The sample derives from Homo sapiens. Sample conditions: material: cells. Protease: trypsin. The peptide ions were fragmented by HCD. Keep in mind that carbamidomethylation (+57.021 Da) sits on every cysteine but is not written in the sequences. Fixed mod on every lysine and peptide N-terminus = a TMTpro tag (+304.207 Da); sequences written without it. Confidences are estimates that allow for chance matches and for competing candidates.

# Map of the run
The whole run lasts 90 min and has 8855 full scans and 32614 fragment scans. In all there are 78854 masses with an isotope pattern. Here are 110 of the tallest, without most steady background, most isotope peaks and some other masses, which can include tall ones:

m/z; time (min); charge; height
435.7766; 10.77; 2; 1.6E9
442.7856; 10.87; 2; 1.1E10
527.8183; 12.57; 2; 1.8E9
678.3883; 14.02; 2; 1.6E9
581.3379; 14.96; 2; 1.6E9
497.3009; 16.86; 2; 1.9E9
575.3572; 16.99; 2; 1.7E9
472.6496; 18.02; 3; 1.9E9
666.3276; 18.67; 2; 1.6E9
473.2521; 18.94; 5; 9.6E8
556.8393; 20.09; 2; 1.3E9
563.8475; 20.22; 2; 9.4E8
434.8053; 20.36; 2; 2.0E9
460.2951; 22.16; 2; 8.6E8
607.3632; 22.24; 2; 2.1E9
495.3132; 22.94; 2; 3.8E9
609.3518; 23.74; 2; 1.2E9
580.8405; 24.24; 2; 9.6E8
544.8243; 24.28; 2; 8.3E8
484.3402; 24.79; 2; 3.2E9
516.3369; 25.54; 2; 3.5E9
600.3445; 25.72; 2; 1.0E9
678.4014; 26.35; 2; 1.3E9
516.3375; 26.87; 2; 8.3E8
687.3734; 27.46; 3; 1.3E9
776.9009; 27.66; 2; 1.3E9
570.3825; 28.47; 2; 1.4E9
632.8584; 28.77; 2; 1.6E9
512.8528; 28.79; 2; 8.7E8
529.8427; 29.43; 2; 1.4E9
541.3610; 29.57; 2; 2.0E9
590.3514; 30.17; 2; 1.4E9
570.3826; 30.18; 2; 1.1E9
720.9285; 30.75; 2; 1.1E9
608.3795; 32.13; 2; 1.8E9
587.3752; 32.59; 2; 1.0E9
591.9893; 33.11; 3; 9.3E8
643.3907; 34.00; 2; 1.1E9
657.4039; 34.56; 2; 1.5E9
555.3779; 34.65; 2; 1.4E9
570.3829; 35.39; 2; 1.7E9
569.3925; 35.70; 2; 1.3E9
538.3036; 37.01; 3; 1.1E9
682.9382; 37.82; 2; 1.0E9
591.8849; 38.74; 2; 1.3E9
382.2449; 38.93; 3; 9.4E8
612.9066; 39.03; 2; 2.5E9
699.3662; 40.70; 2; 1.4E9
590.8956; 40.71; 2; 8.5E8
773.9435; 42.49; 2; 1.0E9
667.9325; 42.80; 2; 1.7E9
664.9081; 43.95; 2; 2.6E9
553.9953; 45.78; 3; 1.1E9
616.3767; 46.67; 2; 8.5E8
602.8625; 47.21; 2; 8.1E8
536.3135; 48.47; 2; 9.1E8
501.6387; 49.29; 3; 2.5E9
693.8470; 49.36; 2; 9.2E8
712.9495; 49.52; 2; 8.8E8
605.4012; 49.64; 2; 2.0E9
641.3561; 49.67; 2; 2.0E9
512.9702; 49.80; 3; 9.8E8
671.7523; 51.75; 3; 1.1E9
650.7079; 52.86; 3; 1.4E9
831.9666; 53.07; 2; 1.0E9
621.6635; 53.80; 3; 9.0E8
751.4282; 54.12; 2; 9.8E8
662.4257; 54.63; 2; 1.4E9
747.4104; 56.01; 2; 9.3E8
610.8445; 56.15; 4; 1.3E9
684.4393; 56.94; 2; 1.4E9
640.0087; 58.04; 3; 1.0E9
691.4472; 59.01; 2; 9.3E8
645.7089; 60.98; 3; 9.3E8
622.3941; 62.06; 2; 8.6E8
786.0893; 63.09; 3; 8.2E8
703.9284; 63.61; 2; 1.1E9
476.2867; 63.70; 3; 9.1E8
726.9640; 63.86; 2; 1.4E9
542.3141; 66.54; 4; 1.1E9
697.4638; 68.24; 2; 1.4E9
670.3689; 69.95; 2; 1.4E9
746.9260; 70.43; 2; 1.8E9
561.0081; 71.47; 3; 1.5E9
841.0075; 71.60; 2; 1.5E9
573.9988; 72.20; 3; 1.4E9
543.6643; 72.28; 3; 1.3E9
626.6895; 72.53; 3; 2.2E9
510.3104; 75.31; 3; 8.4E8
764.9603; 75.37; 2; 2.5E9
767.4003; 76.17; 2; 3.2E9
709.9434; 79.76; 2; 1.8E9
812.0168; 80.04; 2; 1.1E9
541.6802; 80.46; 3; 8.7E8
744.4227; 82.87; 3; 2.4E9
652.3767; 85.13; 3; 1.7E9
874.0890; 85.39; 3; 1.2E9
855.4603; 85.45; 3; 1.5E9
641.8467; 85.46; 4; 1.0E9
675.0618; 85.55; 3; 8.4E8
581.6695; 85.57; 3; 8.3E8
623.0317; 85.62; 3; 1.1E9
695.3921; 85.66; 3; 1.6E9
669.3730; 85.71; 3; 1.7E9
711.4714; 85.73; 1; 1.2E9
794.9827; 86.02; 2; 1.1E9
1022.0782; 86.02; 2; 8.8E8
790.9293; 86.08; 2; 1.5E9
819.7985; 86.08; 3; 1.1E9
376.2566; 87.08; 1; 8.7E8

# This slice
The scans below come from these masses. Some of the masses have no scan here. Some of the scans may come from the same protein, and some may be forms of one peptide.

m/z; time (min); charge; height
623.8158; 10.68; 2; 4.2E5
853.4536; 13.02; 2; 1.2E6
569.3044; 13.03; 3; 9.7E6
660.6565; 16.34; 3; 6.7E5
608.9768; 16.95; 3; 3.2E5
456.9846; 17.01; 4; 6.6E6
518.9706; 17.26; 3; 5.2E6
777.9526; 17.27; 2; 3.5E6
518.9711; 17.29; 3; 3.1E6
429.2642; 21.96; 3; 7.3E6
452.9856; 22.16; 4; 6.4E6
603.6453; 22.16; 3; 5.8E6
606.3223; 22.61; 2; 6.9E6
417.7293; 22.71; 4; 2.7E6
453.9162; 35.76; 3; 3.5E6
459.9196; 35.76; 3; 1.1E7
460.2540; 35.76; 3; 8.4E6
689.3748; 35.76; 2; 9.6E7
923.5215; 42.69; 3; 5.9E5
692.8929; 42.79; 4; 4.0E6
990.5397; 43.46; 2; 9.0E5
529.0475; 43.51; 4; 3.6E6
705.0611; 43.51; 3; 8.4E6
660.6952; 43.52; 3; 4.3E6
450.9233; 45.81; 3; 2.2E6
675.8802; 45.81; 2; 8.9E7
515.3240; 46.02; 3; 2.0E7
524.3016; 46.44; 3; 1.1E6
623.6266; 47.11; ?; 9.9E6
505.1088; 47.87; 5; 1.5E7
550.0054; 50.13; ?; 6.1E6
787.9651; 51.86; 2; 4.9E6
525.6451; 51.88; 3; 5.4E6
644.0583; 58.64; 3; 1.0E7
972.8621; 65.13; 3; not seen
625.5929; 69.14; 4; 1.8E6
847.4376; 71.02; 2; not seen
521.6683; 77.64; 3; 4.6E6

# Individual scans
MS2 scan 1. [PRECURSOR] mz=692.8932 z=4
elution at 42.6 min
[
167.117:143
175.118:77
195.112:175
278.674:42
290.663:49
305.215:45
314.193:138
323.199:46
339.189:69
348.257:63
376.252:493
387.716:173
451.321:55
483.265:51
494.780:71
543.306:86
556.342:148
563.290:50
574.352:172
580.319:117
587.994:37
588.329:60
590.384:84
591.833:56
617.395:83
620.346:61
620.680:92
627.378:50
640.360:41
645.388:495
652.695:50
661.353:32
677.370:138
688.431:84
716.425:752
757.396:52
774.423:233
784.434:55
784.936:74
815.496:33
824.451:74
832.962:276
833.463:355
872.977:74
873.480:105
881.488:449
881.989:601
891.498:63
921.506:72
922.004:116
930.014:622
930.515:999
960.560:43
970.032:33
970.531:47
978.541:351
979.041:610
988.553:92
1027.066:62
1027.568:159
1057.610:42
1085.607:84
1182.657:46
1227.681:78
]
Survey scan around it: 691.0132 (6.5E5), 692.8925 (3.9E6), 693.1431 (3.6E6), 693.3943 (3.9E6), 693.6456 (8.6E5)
Annotation: 167.117: internal PP-CO, 175.118: y1, 195.112: internal PP, 290.663: y5 2+, 305.215: cleaved tag, 339.189: y6 2+, 348.257: a1, 376.252: b1, 387.716: y7 2+, 483.265: y4, 556.342: b3-H2O, 563.290: y5-NH3, 574.352: b3, 580.319: y5, 587.994: y17 3+, 588.329: y17 3+ isotope, 617.395: a4, 620.346: y18 3+, 620.680: y18 3+ isotope, 627.378: b4-H2O, 645.388: b4, 652.695: y19 3+, 677.370: y6, 688.431: a5, 716.425: b5, 757.396: y7-NH3, 774.423: y7, 784.434: y15 2+, 784.936: y15 2+ isotope, 824.451: y16-NH3 2+, 832.962: y16 2+, 833.463: y16 2+ isotope, 872.977: y17-NH3 2+, 873.480: y17-NH3 2+ isotope, 881.488: y17 2+, 881.989: y17 2+ isotope, 921.506: y18-NH3 2+, 922.004: y18-NH3 2+ isotope, 930.014: y18 2+, 930.515: y18 2+ isotope, 970.032: y19-NH3 2+, 970.531: y19-NH3 2+ isotope, 978.541: y19 2+, 979.041: y19 2+ isotope, 1027.066: y20 2+, 1227.681: y12
Match: APTAAPPPPPPSRPSVAVPPPPPNR (confidence 99%)
From: Actin nucleation-promoting factor WASL (WASL, O00401)

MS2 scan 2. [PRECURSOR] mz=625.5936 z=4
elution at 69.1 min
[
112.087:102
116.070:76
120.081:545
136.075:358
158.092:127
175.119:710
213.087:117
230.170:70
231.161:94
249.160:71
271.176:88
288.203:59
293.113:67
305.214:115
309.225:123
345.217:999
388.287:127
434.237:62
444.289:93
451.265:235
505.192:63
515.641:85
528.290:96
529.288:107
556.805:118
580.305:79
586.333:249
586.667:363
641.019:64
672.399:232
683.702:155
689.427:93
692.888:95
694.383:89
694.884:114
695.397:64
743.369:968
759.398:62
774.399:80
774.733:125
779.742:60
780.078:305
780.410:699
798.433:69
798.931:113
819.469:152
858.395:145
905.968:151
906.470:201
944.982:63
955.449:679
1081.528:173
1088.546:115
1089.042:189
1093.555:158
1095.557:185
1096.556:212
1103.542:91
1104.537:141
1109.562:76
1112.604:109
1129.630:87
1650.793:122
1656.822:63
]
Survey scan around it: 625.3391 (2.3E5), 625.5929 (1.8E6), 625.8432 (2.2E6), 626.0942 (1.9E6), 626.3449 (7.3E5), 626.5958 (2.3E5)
Annotation: 112.087: imm. R-NH3, 120.081: imm. F, 136.075: imm. Y, 158.092: y1-NH3, 175.119: y1, 213.087: internal PD, 231.161: b1 2+, 271.176: y2-NH3, 288.203: y2, 293.113: internal YE, 305.214: cleaved tag, 345.217: b3 2+, 434.237: y3-NH3, 451.265: y3, 505.192: internal PDYE, 515.641: b7 3+, 556.805: b6 2+, 580.305: y4, 586.333: b9 3+, 586.667: b9 3+ isotope, 672.399: b3-NH3, 683.702: b11 3+, 689.427: b3, 694.383: y8 2+, 694.884: y8 2+ isotope, 743.369: y5, 819.469: b4-NH3, 858.395: y6, 905.968: y11 2+, 906.470: y11 2+ isotope, 955.449: y7, 1112.604: b6
Match: RLDFFEKPDYEYLR (confidence 99%)
From: Casein kinase I isoform gamma-1 (CSNK1G1, Q9HCP0)

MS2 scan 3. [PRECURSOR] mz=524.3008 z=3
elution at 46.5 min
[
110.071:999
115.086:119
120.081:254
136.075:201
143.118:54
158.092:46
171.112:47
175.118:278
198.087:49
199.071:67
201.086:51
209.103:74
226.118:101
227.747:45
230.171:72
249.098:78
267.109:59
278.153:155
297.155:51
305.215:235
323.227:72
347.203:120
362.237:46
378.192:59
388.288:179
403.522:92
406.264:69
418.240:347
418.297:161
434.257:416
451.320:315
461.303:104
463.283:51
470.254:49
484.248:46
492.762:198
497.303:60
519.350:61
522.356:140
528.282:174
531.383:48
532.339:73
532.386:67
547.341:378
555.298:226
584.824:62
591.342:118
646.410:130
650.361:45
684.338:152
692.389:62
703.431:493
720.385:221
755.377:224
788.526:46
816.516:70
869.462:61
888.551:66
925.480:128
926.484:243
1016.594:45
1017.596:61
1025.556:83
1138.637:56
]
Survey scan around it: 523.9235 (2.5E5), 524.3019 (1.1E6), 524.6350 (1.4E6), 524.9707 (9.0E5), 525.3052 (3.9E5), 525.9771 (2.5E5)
Annotation: 110.071: imm. H, 143.118: internal GL-CO, 158.092: y1-NH3, 171.112: internal GL, 175.118: y1, 201.086: internal AE, 209.103: internal HA, 249.098: internal EH-H2O, 267.109: internal EH, 278.153: y5 2+, 305.215: cleaved tag, 347.203: y3, 378.192: y7 2+, 406.264: a1, 418.240: y4, 434.257: b1, 519.350: a2, 547.341: b2, 555.298: y5, 646.410: b3, 684.338: y6, 703.431: b4, 755.377: y7, 816.516: b5, 925.480: y9, 1016.594: b7
Match: ELVGLAEHAATR (confidence 99%)
From: Transmembrane protein 151A (TMEM151A, Q8N4L1)

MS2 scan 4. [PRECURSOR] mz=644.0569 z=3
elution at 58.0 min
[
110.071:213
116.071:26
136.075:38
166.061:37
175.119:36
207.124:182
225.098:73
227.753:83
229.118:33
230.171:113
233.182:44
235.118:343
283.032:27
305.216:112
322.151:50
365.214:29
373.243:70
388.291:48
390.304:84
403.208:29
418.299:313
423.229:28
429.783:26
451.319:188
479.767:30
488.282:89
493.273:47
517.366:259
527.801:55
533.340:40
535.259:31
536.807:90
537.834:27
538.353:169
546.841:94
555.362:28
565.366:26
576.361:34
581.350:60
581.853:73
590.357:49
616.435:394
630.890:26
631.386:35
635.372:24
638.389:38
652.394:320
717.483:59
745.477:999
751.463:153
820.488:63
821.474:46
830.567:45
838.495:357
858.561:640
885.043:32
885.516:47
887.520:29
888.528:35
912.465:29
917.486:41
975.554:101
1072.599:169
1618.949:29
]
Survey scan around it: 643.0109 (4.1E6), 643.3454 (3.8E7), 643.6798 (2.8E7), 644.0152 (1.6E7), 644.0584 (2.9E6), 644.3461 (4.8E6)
Annotation: 110.071: imm. H, 207.124: internal PH-CO, 225.098: internal HS, 229.118: internal VE, 235.118: internal PH, 305.216: cleaved tag, 322.151: internal PHS, 390.304: a1, 418.299: b1, 451.319: y1, 479.767: y6-NH3 2+, 488.282: y6 2+, 517.366: b2, 527.801: y7-H2O 2+, 535.259: internal PHSVN, 536.807: y7 2+, 537.834: b7-H2O 2+, 538.353: y2, 546.841: b7 2+, 581.350: b8-H2O 2+, 581.853: b8-H2O 2+ isotope, 590.357: b8 2+, 616.435: b3, 630.890: b9-H2O 2+, 631.386: b9-H2O 2+ isotope, 635.372: y3-NH3, 638.389: precursor-NH3 3+, 652.394: y3, 717.483: a4, 745.477: b4, 751.463: y4, 820.488: y5-H2O, 821.474: y5-NH3, 830.567: a5, 838.495: y5, 858.561: b5, 975.554: y6, 1072.599: y7
Match: IVVELPHSVNSK (confidence 99%)
From: Prostaglandin reductase 3 (PTGR3, Q8N4Q0)

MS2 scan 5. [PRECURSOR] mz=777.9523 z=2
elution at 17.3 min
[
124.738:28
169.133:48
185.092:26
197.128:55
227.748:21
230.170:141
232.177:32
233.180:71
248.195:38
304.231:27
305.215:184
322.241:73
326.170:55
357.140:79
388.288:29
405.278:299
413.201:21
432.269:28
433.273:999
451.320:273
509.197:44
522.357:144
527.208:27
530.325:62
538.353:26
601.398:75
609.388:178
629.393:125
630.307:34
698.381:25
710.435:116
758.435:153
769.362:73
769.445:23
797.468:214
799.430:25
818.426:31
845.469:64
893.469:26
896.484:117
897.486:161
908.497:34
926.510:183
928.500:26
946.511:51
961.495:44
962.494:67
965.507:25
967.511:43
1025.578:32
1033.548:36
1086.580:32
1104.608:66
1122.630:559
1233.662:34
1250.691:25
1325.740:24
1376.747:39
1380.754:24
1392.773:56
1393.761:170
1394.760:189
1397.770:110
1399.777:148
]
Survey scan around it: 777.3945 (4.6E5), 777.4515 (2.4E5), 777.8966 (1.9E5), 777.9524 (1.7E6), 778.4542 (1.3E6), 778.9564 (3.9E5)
Annotation: 169.133: internal PV-CO, 197.128: internal PV, 305.215: cleaved tag, 326.170: internal PVE, 405.278: a1, 413.201: internal PVES, 433.273: b1, 451.320: y1, 522.357: y2, 530.325: b2, 601.398: a3, 609.388: y3, 629.393: b3, 710.435: y4, 758.435: b4, 769.445: precursor-NH3 2+, 797.468: y5, 845.469: b5, 908.497: y6-H2O, 926.510: y6, 928.500: b6-H2O, 946.511: b6, 1025.578: y7, 1033.548: b7, 1086.580: b8-H2O, 1122.630: y8
Match: QPVESTSAK (confidence 99%)
From: Anillin (ANLN, Q9NQW6)

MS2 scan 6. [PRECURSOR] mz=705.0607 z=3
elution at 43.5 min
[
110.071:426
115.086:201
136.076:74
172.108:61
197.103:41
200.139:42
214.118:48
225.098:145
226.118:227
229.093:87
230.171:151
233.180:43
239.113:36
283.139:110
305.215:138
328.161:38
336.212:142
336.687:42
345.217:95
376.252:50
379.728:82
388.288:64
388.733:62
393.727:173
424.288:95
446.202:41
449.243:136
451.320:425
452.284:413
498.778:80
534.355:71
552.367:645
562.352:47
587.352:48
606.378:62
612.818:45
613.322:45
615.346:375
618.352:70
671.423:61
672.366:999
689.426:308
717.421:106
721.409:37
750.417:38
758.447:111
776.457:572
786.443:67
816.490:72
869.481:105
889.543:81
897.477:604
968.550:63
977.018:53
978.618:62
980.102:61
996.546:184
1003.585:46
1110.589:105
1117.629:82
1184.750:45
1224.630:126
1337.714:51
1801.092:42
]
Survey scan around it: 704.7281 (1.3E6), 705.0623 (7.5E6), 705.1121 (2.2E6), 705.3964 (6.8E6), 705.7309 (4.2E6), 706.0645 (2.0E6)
Annotation: 110.071: imm. H, 136.076: imm. Y, 197.103: internal SH-CO, 214.118: internal VN, 225.098: internal SH, 226.118: internal PQ, 229.093: internal NN, 239.113: internal HT, 283.139: internal GPQ, 305.215: cleaved tag, 328.161: internal VNN, 336.212: y3-H2O 2+, 345.217: y3 2+, 379.728: y4-H2O 2+, 388.733: y4 2+, 424.288: a1, 446.202: internal YGPQ, 451.320: y1, 452.284: b1, 534.355: y2-H2O, 552.367: y2, 587.352: a2, 615.346: b2, 672.366: b3, 689.426: y3, 721.409: y10 2+, 758.447: y4-H2O, 776.457: y4, 869.481: a5, 889.543: y5, 897.477: b5, 968.550: a6, 996.546: b6, 1003.585: y6, 1110.589: b7, 1117.629: y7, 1224.630: b8, 1337.714: b9
Match: FYGPQVNNISHTK (confidence 99%)
From: Actin nucleation-promoting factor WASL (WASL, O00401)

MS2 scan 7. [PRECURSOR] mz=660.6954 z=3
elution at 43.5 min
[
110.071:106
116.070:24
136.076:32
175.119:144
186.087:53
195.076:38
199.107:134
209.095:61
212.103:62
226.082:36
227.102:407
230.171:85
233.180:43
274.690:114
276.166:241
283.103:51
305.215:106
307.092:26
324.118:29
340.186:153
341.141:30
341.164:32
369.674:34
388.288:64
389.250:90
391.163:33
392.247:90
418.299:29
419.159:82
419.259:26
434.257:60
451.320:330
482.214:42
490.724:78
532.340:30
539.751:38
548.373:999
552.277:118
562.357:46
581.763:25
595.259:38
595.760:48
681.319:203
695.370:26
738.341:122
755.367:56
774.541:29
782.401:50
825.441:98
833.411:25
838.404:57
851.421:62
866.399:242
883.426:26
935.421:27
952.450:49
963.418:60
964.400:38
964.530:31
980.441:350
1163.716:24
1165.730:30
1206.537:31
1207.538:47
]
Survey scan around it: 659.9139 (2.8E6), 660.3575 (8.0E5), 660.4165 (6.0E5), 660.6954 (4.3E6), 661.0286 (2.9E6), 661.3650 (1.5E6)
Annotation: 186.087: internal GQ, 199.107: internal PE-CO, 212.103: internal NP, 227.102: internal PE, 274.690: y2 2+, 305.215: cleaved tag, 340.186: internal PEL, 392.247: b1, 451.320: y1, 548.373: y2, 552.277: b2, 681.319: b3, 738.341: b4, 774.541: y4, 838.404: a5, 866.399: b5, 952.450: a6, 963.418: b6-NH3, 980.441: b6, 1206.537: b8
Match: SCEGQNPELLPK (confidence 99%)
From: Anillin (ANLN, Q9NQW6)

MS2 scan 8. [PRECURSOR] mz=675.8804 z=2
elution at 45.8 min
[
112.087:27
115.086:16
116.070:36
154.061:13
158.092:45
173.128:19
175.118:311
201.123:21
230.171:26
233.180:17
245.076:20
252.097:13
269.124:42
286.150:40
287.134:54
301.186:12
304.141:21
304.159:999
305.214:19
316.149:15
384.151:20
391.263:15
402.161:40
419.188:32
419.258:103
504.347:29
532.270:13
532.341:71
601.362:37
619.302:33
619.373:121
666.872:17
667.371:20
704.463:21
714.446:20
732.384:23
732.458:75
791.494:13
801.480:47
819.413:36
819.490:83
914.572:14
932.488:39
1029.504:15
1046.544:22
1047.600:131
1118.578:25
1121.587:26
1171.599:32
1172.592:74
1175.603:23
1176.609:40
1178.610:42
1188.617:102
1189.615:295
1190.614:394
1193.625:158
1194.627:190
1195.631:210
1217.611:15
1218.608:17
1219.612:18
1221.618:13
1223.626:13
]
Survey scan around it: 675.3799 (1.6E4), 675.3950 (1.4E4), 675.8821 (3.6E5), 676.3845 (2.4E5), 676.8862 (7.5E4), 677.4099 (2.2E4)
Annotation: 112.087: imm. R-NH3, 158.092: y1-NH3, 173.128: internal LS-CO, 175.118: y1, 201.123: internal LS, 245.076: internal DE, 286.150: y2-H2O, 287.134: y2-NH3, 304.159: y2, 305.214: cleaved tag, 316.149: internal SID, 391.263: a1, 402.161: y3-NH3, 419.188: y3, 419.258: b1, 504.347: a2, 532.270: y4, 532.341: b2, 601.362: b3-H2O, 619.302: y5, 619.373: b3, 666.872: precursor-H2O 2+, 667.371: precursor-NH3 2+, 704.463: a4, 714.446: b4-H2O, 732.384: y6, 732.458: b4, 791.494: a5, 801.480: b5-H2O, 819.413: y7, 819.490: b5, 914.572: b6-H2O, 932.488: y8, 1047.600: b7
Match: NLSLSIDER (confidence 99%)
From: RNA-binding protein 12B (RBM12B, Q8IXT5)

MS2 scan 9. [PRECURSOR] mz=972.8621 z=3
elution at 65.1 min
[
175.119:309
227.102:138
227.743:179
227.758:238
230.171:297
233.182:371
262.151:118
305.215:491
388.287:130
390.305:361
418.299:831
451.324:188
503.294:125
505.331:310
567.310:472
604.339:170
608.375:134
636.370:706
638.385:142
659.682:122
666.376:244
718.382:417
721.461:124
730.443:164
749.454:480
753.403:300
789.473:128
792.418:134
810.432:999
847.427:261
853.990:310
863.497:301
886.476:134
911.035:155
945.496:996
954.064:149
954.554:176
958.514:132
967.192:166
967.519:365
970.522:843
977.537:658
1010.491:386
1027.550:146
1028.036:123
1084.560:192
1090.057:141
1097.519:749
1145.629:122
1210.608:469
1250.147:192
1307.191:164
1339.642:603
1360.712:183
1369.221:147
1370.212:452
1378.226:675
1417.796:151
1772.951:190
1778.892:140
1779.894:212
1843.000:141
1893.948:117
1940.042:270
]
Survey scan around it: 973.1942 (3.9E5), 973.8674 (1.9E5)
Annotation: 175.119: y1, 262.151: y2, 305.215: cleaved tag, 390.305: a1, 418.299: b1, 503.294: y4, 505.331: b2, 604.339: y5, 608.375: a3, 636.370: b3, 718.382: y6, 721.461: a4, 730.443: internal PAKE, 749.454: b4, 789.473: b9 2+, 847.427: y7, 853.990: b10 2+, 863.497: b5, 886.476: y12 2+, 967.192: precursor-NH3 3+, 967.519: precursor-NH3 3+ isotope, 970.522: y14 2+, 977.537: b6, 1010.491: y8, 1027.550: y15 2+, 1084.560: y16 2+, 1097.519: y9, 1145.629: b8, 1210.608: y10, 1250.147: y19 2+, 1339.642: y11, 1843.000: y13, 1940.042: y14
Match: ISMINNPAKEISYENTQISR (confidence 99%)
From: UDP-glucose:glycoprotein glucosyltransferase 1 (UGGT1, Q9NYU2)

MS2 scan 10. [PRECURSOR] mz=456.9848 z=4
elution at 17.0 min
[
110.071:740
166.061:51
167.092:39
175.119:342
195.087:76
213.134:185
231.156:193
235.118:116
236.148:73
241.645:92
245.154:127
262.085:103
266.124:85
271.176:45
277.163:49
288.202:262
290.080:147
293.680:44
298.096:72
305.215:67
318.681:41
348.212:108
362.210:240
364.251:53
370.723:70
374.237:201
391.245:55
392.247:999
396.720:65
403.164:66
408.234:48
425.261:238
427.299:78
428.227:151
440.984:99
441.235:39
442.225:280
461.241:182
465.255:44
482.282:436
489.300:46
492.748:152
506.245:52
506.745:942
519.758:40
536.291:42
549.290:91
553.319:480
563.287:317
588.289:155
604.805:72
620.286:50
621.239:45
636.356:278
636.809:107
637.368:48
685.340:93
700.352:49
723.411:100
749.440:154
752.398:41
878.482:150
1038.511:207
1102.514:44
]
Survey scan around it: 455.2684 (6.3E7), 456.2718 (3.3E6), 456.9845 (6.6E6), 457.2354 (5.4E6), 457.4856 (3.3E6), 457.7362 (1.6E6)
Annotation: 110.071: imm. H, 167.092: internal GH-CO, 175.119: y1, 195.087: internal GH, 213.134: y3 2+, 235.118: internal PH, 241.645: y4 2+, 262.085: internal CE-CO, 266.124: internal AGH, 271.176: y2-NH3, 277.163: y5 2+, 288.202: y2, 290.080: internal CE, 298.096: internal HC, 305.215: cleaved tag, 362.210: b4 2+, 364.251: a1, 392.247: b1, 403.164: internal CEL, 408.234: y3-NH3, 425.261: y3, 440.984: precursor-CH4SO 4+, 441.235: precursor-CH4SO 4+ isotope, 442.225: b5 2+, 465.255: y4-NH3, 482.282: y4, 489.300: b2, 506.745: b6 2+, 536.291: y5-NH3, 553.319: y5, 563.287: b7 2+, 588.289: y10-CH4SO 2+, 620.286: y10 2+, 636.356: y6-CH4SO, 636.809: b8 2+, 700.352: y6, 723.411: b4, 749.440: y7-CH4SO, 878.482: y8-CH4SO, 1038.511: y9-CH4SO, 1102.514: y9
Match: SPPHCELM(ox)AGHLR (confidence 99%)
From: Calcium homeostasis endoplasmic reticulum protein (CHERP, Q8IWX8)

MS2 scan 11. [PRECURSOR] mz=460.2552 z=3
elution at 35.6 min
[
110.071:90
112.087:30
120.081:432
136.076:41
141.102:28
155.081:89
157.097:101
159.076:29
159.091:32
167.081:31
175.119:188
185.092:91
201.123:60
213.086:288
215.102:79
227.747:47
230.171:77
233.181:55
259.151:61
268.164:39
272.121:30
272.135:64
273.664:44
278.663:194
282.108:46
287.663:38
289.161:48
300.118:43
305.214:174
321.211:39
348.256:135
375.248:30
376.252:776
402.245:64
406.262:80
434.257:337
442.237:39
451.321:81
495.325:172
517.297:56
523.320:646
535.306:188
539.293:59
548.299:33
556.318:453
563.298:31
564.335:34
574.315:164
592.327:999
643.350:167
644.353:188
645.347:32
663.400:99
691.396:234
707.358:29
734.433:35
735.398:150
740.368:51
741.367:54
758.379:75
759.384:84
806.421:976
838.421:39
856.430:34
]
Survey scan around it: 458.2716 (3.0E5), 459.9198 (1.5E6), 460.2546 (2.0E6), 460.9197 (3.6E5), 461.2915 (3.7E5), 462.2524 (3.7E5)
Annotation: 112.087: imm. R-NH3, 120.081: imm. F, 155.081: internal PG, 157.097: internal SP-CO, 167.081: internal SP-H2O, 175.119: y1, 185.092: internal SP, 213.086: internal PD, 268.164: internal PGL, 272.135: y2-NH3, 278.663: y5 2+, 282.108: internal PDS-H2O, 289.161: y2, 300.118: internal PDS, 305.214: cleaved tag, 348.256: a1, 376.252: b1, 402.245: y3, 442.237: y4-NH3, 495.325: a2, 523.320: b2, 539.293: y5-NH3, 556.318: y5, 643.350: y6, 644.353: y6 isotope, 735.398: b4, 740.368: y7-H2O, 741.367: y7-H2O isotope, 758.379: y7, 759.384: y7 isotope
Match: AFPDSPGLNR picked at isotope +1 (confidence 99%)
From: Sepiapterin reductase (SPR, P35270)

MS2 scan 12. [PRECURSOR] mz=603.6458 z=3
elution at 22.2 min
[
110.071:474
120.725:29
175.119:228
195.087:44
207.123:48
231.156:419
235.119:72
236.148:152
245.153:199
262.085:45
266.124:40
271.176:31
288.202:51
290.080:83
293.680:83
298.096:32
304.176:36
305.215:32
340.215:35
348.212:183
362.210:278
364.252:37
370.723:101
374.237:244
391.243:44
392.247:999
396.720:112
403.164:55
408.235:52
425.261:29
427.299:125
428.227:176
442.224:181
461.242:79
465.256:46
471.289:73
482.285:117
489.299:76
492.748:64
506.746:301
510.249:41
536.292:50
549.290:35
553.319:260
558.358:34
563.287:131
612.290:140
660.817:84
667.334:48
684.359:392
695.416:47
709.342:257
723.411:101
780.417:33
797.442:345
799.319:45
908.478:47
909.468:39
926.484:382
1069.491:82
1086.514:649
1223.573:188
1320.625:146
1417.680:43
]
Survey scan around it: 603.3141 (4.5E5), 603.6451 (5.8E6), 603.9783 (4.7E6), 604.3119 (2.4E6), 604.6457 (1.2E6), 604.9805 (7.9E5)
Compared with scan 10, the neutral mass is about 15.99 Da lighter. Shared peaks include scan 10's b5 2+, b6 2+, b7 2+, y1, y2, y3, y4 and y5. Moved by the same mass, divided by the ion's charge: scan 10's y6 to 684.359, y9 to 1086.514, y10 2+ to 612.290.
Annotation: 110.071: imm. H, 175.119: y1, 195.087: internal GH, 207.123: internal PH-CO, 235.119: internal PH, 262.085: internal CE-CO, 266.124: internal AGH, 271.176: y2-NH3, 288.202: y2, 290.080: internal CE, 298.096: internal HC, 305.215: cleaved tag, 362.210: b4 2+, 364.252: a1, 392.247: b1, 403.164: internal CEL, 408.235: y3-NH3, 425.261: y3, 442.224: b5 2+, 465.256: y4-NH3, 471.289: b2-H2O, 482.285: y4, 489.299: b2, 506.746: b6 2+, 536.292: y5-NH3, 553.319: y5, 558.358: a3, 563.287: b7 2+, 612.290: y10 2+, 660.817: y11 2+, 667.334: y6-NH3, 684.359: y6, 695.416: a4, 709.342: y12 2+, 723.411: b4, 780.417: y7-NH3, 797.442: y7, 908.478: y8-H2O, 926.484: y8, 1069.491: y9-NH3, 1086.514: y9, 1223.573: y10, 1320.625: y11, 1417.680: y12
Match: SPPHCELMAGHLR (confidence 99%)
From: Calcium homeostasis endoplasmic reticulum protein (CHERP, Q8IWX8)

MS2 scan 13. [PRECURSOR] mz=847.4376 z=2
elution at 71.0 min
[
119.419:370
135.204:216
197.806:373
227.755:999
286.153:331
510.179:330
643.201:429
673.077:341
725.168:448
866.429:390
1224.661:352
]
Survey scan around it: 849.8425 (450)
Annotation: none
Match: no peptide assigned

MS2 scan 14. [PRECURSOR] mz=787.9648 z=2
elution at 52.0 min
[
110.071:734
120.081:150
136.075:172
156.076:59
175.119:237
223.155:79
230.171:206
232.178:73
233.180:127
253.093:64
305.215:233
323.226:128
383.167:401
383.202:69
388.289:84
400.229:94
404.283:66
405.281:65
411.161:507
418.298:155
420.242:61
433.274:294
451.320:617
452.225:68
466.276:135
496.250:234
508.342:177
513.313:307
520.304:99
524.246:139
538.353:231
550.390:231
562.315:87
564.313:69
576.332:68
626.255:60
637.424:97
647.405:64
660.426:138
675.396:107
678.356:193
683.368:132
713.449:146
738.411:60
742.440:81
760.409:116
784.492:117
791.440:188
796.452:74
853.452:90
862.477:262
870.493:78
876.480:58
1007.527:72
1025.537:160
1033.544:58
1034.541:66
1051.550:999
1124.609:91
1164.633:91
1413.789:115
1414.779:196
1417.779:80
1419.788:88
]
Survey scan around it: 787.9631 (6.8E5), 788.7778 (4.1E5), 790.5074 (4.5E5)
Annotation: 136.075: imm. Y, 305.215: cleaved tag, 405.281: a1, 433.274: b1, 451.320: y1, 550.390: y2, 564.313: b2, 678.356: b3, 713.449: y3, 784.492: y4, 791.440: b4, 862.477: b5, 1007.527: b6-H2O, 1025.537: b6, 1124.609: b7
Match: QMNLAYVK (confidence 99%)
From: Glycerol-3-phosphate dehydrogenase, mitochondrial (GPD2, P43304)

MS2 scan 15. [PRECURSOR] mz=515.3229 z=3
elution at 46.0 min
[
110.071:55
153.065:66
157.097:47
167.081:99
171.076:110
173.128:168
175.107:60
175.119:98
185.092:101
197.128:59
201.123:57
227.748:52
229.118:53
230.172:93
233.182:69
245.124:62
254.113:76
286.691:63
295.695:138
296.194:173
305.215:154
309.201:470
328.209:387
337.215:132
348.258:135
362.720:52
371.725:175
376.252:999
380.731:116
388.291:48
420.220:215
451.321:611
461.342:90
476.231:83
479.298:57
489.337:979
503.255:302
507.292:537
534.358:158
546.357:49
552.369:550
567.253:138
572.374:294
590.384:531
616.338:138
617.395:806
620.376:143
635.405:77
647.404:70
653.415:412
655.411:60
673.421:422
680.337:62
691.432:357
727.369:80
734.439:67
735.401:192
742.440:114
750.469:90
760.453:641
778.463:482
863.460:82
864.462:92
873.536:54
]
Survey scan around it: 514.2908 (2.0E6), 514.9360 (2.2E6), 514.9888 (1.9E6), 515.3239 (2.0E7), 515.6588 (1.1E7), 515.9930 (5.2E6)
Annotation: 173.128: internal SL-CO, 201.123: internal SL, 305.215: cleaved tag, 348.258: a1, 376.252: b1, 451.321: y1, 461.342: a2, 489.337: b2, 534.358: y2-H2O, 552.369: y2, 572.374: b3-H2O, 590.384: b3, 635.405: y3-H2O, 653.415: y3, 673.421: b4-H2O, 691.432: b4, 750.469: a5, 760.453: b5-H2O, 778.463: b5, 873.536: b6-H2O
Match: AITTSLTTK (confidence 99%)
From: UDP-glucose:glycoprotein glucosyltransferase 1 (UGGT1, Q9NYU2)

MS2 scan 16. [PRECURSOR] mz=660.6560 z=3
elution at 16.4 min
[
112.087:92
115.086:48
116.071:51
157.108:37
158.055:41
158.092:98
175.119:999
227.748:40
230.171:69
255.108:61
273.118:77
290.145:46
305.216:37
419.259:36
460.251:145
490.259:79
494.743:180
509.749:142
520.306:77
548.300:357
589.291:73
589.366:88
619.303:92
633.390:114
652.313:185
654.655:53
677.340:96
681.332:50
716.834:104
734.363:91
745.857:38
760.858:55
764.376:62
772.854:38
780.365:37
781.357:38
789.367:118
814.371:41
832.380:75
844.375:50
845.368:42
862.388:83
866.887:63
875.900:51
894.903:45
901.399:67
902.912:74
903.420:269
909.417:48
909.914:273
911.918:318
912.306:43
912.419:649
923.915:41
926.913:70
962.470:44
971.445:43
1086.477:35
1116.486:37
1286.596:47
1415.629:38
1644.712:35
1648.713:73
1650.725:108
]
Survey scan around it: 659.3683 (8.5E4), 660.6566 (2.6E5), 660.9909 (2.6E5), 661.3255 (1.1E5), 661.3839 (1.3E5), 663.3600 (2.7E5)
Annotation: 112.087: imm. R-NH3, 157.108: y1-H2O, 158.092: y1-NH3, 175.119: y1, 273.118: y2-NH3, 290.145: y2, 305.216: cleaved tag, 419.259: b1, 490.259: y4, 509.749: y8 2+, 520.306: a2, 548.300: b2, 619.303: y5, 652.313: y11 2+, 654.655: precursor-H2O 3+, 677.340: b3, 681.332: b9 2+, 716.834: y12 2+, 734.363: b4, 745.857: b10 2+, 780.365: b11-H2O 2+, 781.357: y13 2+, 789.367: b11 2+, 844.375: y7-H2O, 845.368: y7-NH3, 862.388: y7, 894.903: b13-NH3 2+, 903.420: b13 2+, 962.470: b6, 1116.486: y9-NH3, 1286.596: y11-NH3, 1415.629: y12-NH3
Match: NEEGLDRNEESLDR (confidence 90%)

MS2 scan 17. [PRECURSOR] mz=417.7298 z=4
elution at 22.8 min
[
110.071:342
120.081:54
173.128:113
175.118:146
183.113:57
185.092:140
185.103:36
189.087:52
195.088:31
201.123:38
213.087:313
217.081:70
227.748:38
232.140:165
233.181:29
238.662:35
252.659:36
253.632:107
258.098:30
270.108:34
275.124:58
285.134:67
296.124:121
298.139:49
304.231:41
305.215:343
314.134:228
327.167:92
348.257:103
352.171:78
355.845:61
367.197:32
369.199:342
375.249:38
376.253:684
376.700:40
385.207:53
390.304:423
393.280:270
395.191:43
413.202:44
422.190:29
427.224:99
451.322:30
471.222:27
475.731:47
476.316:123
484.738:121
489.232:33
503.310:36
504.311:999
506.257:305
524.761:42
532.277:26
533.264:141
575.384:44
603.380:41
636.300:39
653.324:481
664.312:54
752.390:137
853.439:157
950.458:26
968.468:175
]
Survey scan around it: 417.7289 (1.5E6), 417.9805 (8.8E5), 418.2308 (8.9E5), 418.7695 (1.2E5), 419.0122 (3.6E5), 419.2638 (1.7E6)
Annotation: 110.071: imm. H, 120.081: imm. F, 173.128: internal TV-CO, 175.118: y1, 183.113: internal TV-H2O, 185.092: internal PD-CO, 185.103: y3 2+, 189.087: internal DT-CO, 195.088: internal HG, 201.123: internal TV, 213.087: internal PD, 217.081: internal DT, 232.140: y2, 253.632: y4 2+, 275.124: internal HH, 285.134: internal FH, 296.124: internal PDT-H2O, 305.215: cleaved tag, 314.134: internal PDT, 327.167: y5 2+, 348.257: a1, 352.171: y3-NH3, 355.845: y9 3+, 369.199: y3, 376.253: b1, 376.700: y6 2+, 413.202: internal VPDT, 422.190: internal FHH, 427.224: y7 2+, 475.731: y8-H2O 2+, 476.316: a2, 484.738: y8 2+, 489.232: y4-NH3, 504.311: b2, 506.257: y4, 533.264: y9 2+, 575.384: a3, 603.380: b3, 636.300: y5-NH3, 653.324: y5, 752.390: y6, 853.439: y7, 950.458: y8-H2O, 968.468: y8
Match: AQVPDTVFHHGR (confidence 99%)
From: Myelin regulatory factor (MYRF, Q9Y2G1)

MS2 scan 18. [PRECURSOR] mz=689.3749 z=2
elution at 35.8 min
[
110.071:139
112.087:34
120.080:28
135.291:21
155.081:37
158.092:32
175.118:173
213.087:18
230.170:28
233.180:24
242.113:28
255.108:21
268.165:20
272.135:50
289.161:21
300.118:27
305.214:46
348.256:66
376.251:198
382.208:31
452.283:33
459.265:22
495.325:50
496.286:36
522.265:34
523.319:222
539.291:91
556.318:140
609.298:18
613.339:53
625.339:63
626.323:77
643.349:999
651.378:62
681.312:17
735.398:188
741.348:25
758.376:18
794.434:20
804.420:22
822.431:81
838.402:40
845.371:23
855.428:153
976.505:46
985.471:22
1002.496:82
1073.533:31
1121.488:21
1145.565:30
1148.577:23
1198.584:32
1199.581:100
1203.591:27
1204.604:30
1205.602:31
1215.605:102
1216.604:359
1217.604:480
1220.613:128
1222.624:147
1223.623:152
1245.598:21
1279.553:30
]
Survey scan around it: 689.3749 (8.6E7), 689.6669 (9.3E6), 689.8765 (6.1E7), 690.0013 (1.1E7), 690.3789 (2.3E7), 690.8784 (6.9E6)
Annotation: 112.087: imm. R-NH3, 120.080: imm. F, 155.081: internal PG, 158.092: y1-NH3, 175.118: y1, 213.087: internal PD, 242.113: internal SPG, 268.165: internal PGL, 272.135: y2-NH3, 289.161: y2, 300.118: internal PDS, 305.214: cleaved tag, 348.256: a1, 376.251: b1, 382.208: internal PGLN, 459.265: y4, 495.325: a2, 523.319: b2, 539.291: y5-NH3, 556.318: y5, 625.339: y6-H2O, 626.323: y6-NH3, 643.349: y6, 735.398: b4, 741.348: y7-NH3, 758.376: y7, 794.434: a5, 804.420: b5-H2O, 822.431: b5, 838.402: y8-NH3, 855.428: y8, 976.505: b7, 985.471: y9-NH3, 1002.496: y9
Match: AFPDSPGLNR (confidence 99%)
From: Sepiapterin reductase (SPR, P35270)
Likely also present: FAQHGTFEYEYSQR [z=3] - 651.378: b3, 845.371: y6, 1121.488: y8, 1279.553: y10

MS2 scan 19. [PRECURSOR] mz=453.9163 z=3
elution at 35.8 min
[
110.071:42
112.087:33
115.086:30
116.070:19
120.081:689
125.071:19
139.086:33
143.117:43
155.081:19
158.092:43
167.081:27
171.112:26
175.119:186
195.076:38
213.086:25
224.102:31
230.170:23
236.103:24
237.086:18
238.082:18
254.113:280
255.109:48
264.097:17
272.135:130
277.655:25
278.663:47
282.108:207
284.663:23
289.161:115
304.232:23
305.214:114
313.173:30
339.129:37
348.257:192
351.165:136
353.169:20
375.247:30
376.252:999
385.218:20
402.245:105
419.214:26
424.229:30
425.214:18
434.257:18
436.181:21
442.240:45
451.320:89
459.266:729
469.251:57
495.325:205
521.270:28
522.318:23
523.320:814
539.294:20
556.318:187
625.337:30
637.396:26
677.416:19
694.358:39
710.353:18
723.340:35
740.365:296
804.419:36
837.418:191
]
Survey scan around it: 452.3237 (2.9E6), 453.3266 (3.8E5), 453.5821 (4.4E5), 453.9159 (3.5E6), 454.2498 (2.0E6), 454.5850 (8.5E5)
Compared with scan 18, the neutral mass is about 18.01 Da lighter. The peaks in common include that scan's b1, b2, y1, y2, y4 and y5. Moved by the same mass: scan 18's b5 to 804.419, y6 to 625.337, y7 to 740.365, y8 to 837.418.
Annotation: 112.087: imm. R-NH3, 120.081: imm. F, 139.086: internal S(-h2o)P-CO, 143.117: internal GL-CO, 155.081: internal PG, 158.092: y1-NH3, 167.081: internal S(-h2o)P, 171.112: internal GL, 175.119: y1, 213.086: internal PD, 224.102: internal S(-h2o)PG, 264.097: internal PDS(-h2o)-H2O, 272.135: y2-NH3, 278.663: y5 2+, 282.108: internal PDS(-h2o), 289.161: y2, 305.214: cleaved tag, 313.173: y6 2+, 339.129: internal DS(-h2o)PG, 348.257: a1, 376.252: b1, 385.218: y3-NH3, 402.245: y3, 419.214: y8 2+, 436.181: internal PDS(-h2o)PG, 442.240: y4-NH3, 459.266: y4, 495.325: a2, 523.320: b2, 539.294: y5-NH3, 556.318: y5, 625.337: y6, 723.340: y7-NH3, 740.365: y7, 804.419: b5, 837.418: y8
Match: AFPDS(-h2o)PGLNR (confidence 80%); else AFPD(-h2o)SPGLNR (confidence 10%)
From: Sepiapterin reductase (SPR, P35270)

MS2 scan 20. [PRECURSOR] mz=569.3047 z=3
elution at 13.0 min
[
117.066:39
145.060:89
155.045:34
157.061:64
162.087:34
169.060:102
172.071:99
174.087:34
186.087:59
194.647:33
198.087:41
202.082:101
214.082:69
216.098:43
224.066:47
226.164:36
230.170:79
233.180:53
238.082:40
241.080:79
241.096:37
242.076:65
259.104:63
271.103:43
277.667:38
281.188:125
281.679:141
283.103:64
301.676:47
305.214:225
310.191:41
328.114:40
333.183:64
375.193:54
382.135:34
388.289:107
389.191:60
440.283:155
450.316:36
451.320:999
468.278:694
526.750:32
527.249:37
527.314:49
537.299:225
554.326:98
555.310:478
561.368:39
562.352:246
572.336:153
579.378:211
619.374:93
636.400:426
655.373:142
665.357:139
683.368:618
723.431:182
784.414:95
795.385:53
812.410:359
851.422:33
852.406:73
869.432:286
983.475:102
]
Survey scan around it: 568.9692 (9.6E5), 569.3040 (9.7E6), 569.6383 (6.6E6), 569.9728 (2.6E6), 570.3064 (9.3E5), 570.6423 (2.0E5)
Annotation: 117.066: internal SG-CO, 145.060: internal SG, 172.071: internal GN, 174.087: internal NS-CO, 186.087: internal GQ, 198.087: internal SQ-H2O, 202.082: internal NS, 216.098: internal SQ, 226.164: y1 2+, 259.104: internal GNS, 281.679: y2-NH3 2+, 305.214: cleaved tag, 310.191: y3-NH3 2+, 440.283: a1, 451.320: y1, 468.278: b1, 527.314: a2, 537.299: b2-H2O, 555.310: b2, 561.368: y2-H2O, 562.352: y2-NH3, 579.378: y2, 619.374: y3-NH3, 636.400: y3, 655.373: a3, 665.357: b3-H2O, 683.368: b3, 723.431: y4, 784.414: a4, 795.385: b4-NH3, 812.410: b4, 851.422: b5-H2O, 852.406: b5-NH3, 869.432: b5, 983.475: b6
Match: YSQEGNSGQK (confidence 99%)
From: RNA-binding protein 12B (RBM12B, Q8IXT5)

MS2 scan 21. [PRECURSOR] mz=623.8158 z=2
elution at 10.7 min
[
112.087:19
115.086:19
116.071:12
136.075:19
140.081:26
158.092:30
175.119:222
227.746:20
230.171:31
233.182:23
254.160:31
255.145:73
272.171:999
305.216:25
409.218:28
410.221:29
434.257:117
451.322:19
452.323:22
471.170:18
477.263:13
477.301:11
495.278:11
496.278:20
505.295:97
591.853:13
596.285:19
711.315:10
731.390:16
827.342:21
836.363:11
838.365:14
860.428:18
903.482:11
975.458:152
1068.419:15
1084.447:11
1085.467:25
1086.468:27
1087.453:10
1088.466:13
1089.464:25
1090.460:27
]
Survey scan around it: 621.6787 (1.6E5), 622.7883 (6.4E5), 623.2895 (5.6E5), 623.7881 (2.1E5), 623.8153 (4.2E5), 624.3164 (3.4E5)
Annotation: 112.087: imm. R-NH3, 158.092: y1-NH3, 175.119: y1, 254.160: y2-H2O, 255.145: y2-NH3, 272.171: y2, 305.216: cleaved tag, 434.257: b1, 471.170: internal PEED, 477.301: a2, 505.295: b2, 731.390: b4, 860.428: b5, 975.458: b6
Match: EAPEEDPR (confidence 99%)
From: RNA-binding protein 12B (RBM12B, Q8IXT5)

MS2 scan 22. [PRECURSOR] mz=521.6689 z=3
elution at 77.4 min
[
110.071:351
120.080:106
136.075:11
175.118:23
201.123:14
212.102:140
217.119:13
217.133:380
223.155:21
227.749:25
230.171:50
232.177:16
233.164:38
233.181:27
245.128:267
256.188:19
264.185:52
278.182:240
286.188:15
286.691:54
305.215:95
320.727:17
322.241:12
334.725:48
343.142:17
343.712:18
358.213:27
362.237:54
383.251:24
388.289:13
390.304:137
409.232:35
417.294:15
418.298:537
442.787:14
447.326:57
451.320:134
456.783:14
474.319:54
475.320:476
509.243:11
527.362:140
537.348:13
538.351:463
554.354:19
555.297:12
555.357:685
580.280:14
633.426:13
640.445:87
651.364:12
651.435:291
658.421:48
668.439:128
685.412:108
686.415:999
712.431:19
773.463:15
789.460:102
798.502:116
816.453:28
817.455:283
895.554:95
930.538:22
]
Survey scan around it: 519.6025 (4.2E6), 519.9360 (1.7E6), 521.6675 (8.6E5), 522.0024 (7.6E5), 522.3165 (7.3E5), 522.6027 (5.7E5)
Annotation: 110.071: imm. H, 120.080: imm. F, 201.123: internal IS, 217.133: internal PF-CO, 245.128: internal PF, 278.182: b2 2+, 305.215: cleaved tag, 334.725: b3 2+, 358.213: internal IPF, 383.251: b4 2+, 390.304: a1, 418.298: b1, 451.320: y1, 456.783: b5 2+, 527.362: a2, 537.348: b2-H2O, 538.351: y2, 555.357: b2, 633.426: y3-H2O, 640.445: a3, 651.435: y3, 668.439: b3, 798.502: y4, 895.554: y5
Match: IHIPFISK (confidence 99%)
From: COP9 signalosome complex subunit 2 (COPS2, P61201)

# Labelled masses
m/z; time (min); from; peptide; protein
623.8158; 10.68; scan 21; EAPEEDPR; RBM12B
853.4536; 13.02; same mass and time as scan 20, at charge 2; YSQEGNSGQK; RBM12B
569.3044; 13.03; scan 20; YSQEGNSGQK; RBM12B
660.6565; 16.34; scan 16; NEEGLDRNEESLDR; -
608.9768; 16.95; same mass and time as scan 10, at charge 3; SPPHCELM(ox)AGHLR; CHERP
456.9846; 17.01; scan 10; SPPHCELM(ox)AGHLR; CHERP
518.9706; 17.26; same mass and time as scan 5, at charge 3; QPVESTSAK; ANLN
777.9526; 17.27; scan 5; QPVESTSAK; ANLN
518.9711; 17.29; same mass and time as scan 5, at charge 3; QPVESTSAK; ANLN
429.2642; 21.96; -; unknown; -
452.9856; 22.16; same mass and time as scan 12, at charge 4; SPPHCELMAGHLR; CHERP
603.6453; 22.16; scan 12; SPPHCELMAGHLR; CHERP
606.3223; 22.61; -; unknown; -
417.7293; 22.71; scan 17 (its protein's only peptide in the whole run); AQVPDTVFHHGR; MYRF (rests on one peptide)
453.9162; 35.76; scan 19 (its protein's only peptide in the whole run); AFPDS(-h2o)PGLNR (site uncertain); SPR (rests on one peptide)
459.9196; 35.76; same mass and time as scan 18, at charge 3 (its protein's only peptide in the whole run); AFPDSPGLNR; SPR (rests on one peptide)
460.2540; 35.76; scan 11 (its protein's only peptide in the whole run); AFPDSPGLNR picked at isotope +1; SPR (rests on one peptide)
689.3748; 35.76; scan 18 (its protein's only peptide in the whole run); AFPDSPGLNR; SPR (rests on one peptide)
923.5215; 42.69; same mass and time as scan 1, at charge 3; APTAAPPPPPPSRPSVAVPPPPPNR; WASL
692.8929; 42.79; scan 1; APTAAPPPPPPSRPSVAVPPPPPNR; WASL
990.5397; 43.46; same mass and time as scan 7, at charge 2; SCEGQNPELLPK; ANLN
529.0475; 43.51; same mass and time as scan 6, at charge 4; FYGPQVNNISHTK; WASL
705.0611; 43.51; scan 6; FYGPQVNNISHTK; WASL
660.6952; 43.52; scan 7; SCEGQNPELLPK; ANLN
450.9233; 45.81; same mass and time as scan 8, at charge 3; NLSLSIDER; RBM12B
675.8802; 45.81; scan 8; NLSLSIDER; RBM12B
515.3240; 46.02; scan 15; AITTSLTTK; UGGT1
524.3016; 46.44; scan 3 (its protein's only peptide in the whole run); ELVGLAEHAATR; TMEM151A (rests on one peptide)
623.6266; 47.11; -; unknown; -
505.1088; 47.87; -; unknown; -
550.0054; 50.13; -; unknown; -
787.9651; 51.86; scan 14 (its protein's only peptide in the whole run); QMNLAYVK; GPD2 (rests on one peptide)
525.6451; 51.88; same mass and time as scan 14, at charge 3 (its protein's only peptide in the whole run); QMNLAYVK; GPD2 (rests on one peptide)
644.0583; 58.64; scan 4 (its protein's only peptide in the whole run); IVVELPHSVNSK; PTGR3 (rests on one peptide)
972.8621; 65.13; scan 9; ISMINNPAKEISYENTQISR; UGGT1
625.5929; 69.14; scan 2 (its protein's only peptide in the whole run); RLDFFEKPDYEYLR; CSNK1G1 (rests on one peptide)
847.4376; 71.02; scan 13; unknown; -
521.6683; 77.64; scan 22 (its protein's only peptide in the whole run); IHIPFISK; COPS2 (rests on one peptide)

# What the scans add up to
- Scans 1 and 6: 2 peptides of Actin nucleation-promoting factor WASL (WASL, O00401). These scans cover residues 174-186 and 317-341 of its 505 residues.
- Scans 5 and 7: 2 peptides of Anillin (ANLN, Q9NQW6). These scans cover residues 86-94 and 308-319 of its 1124 residues.
- Scans 8, 20 and 21: 3 peptides of RNA-binding protein 12B (RBM12B, Q8IXT5). These scans cover residues 290-298, 390-399 and 853-860 of its 1001 residues.
- Scans 9 and 15: 2 peptides of UDP-glucose:glycoprotein glucosyltransferase 1 (UGGT1, Q9NYU2). These scans cover residues 46-54 and 793-812 of its 1555 residues.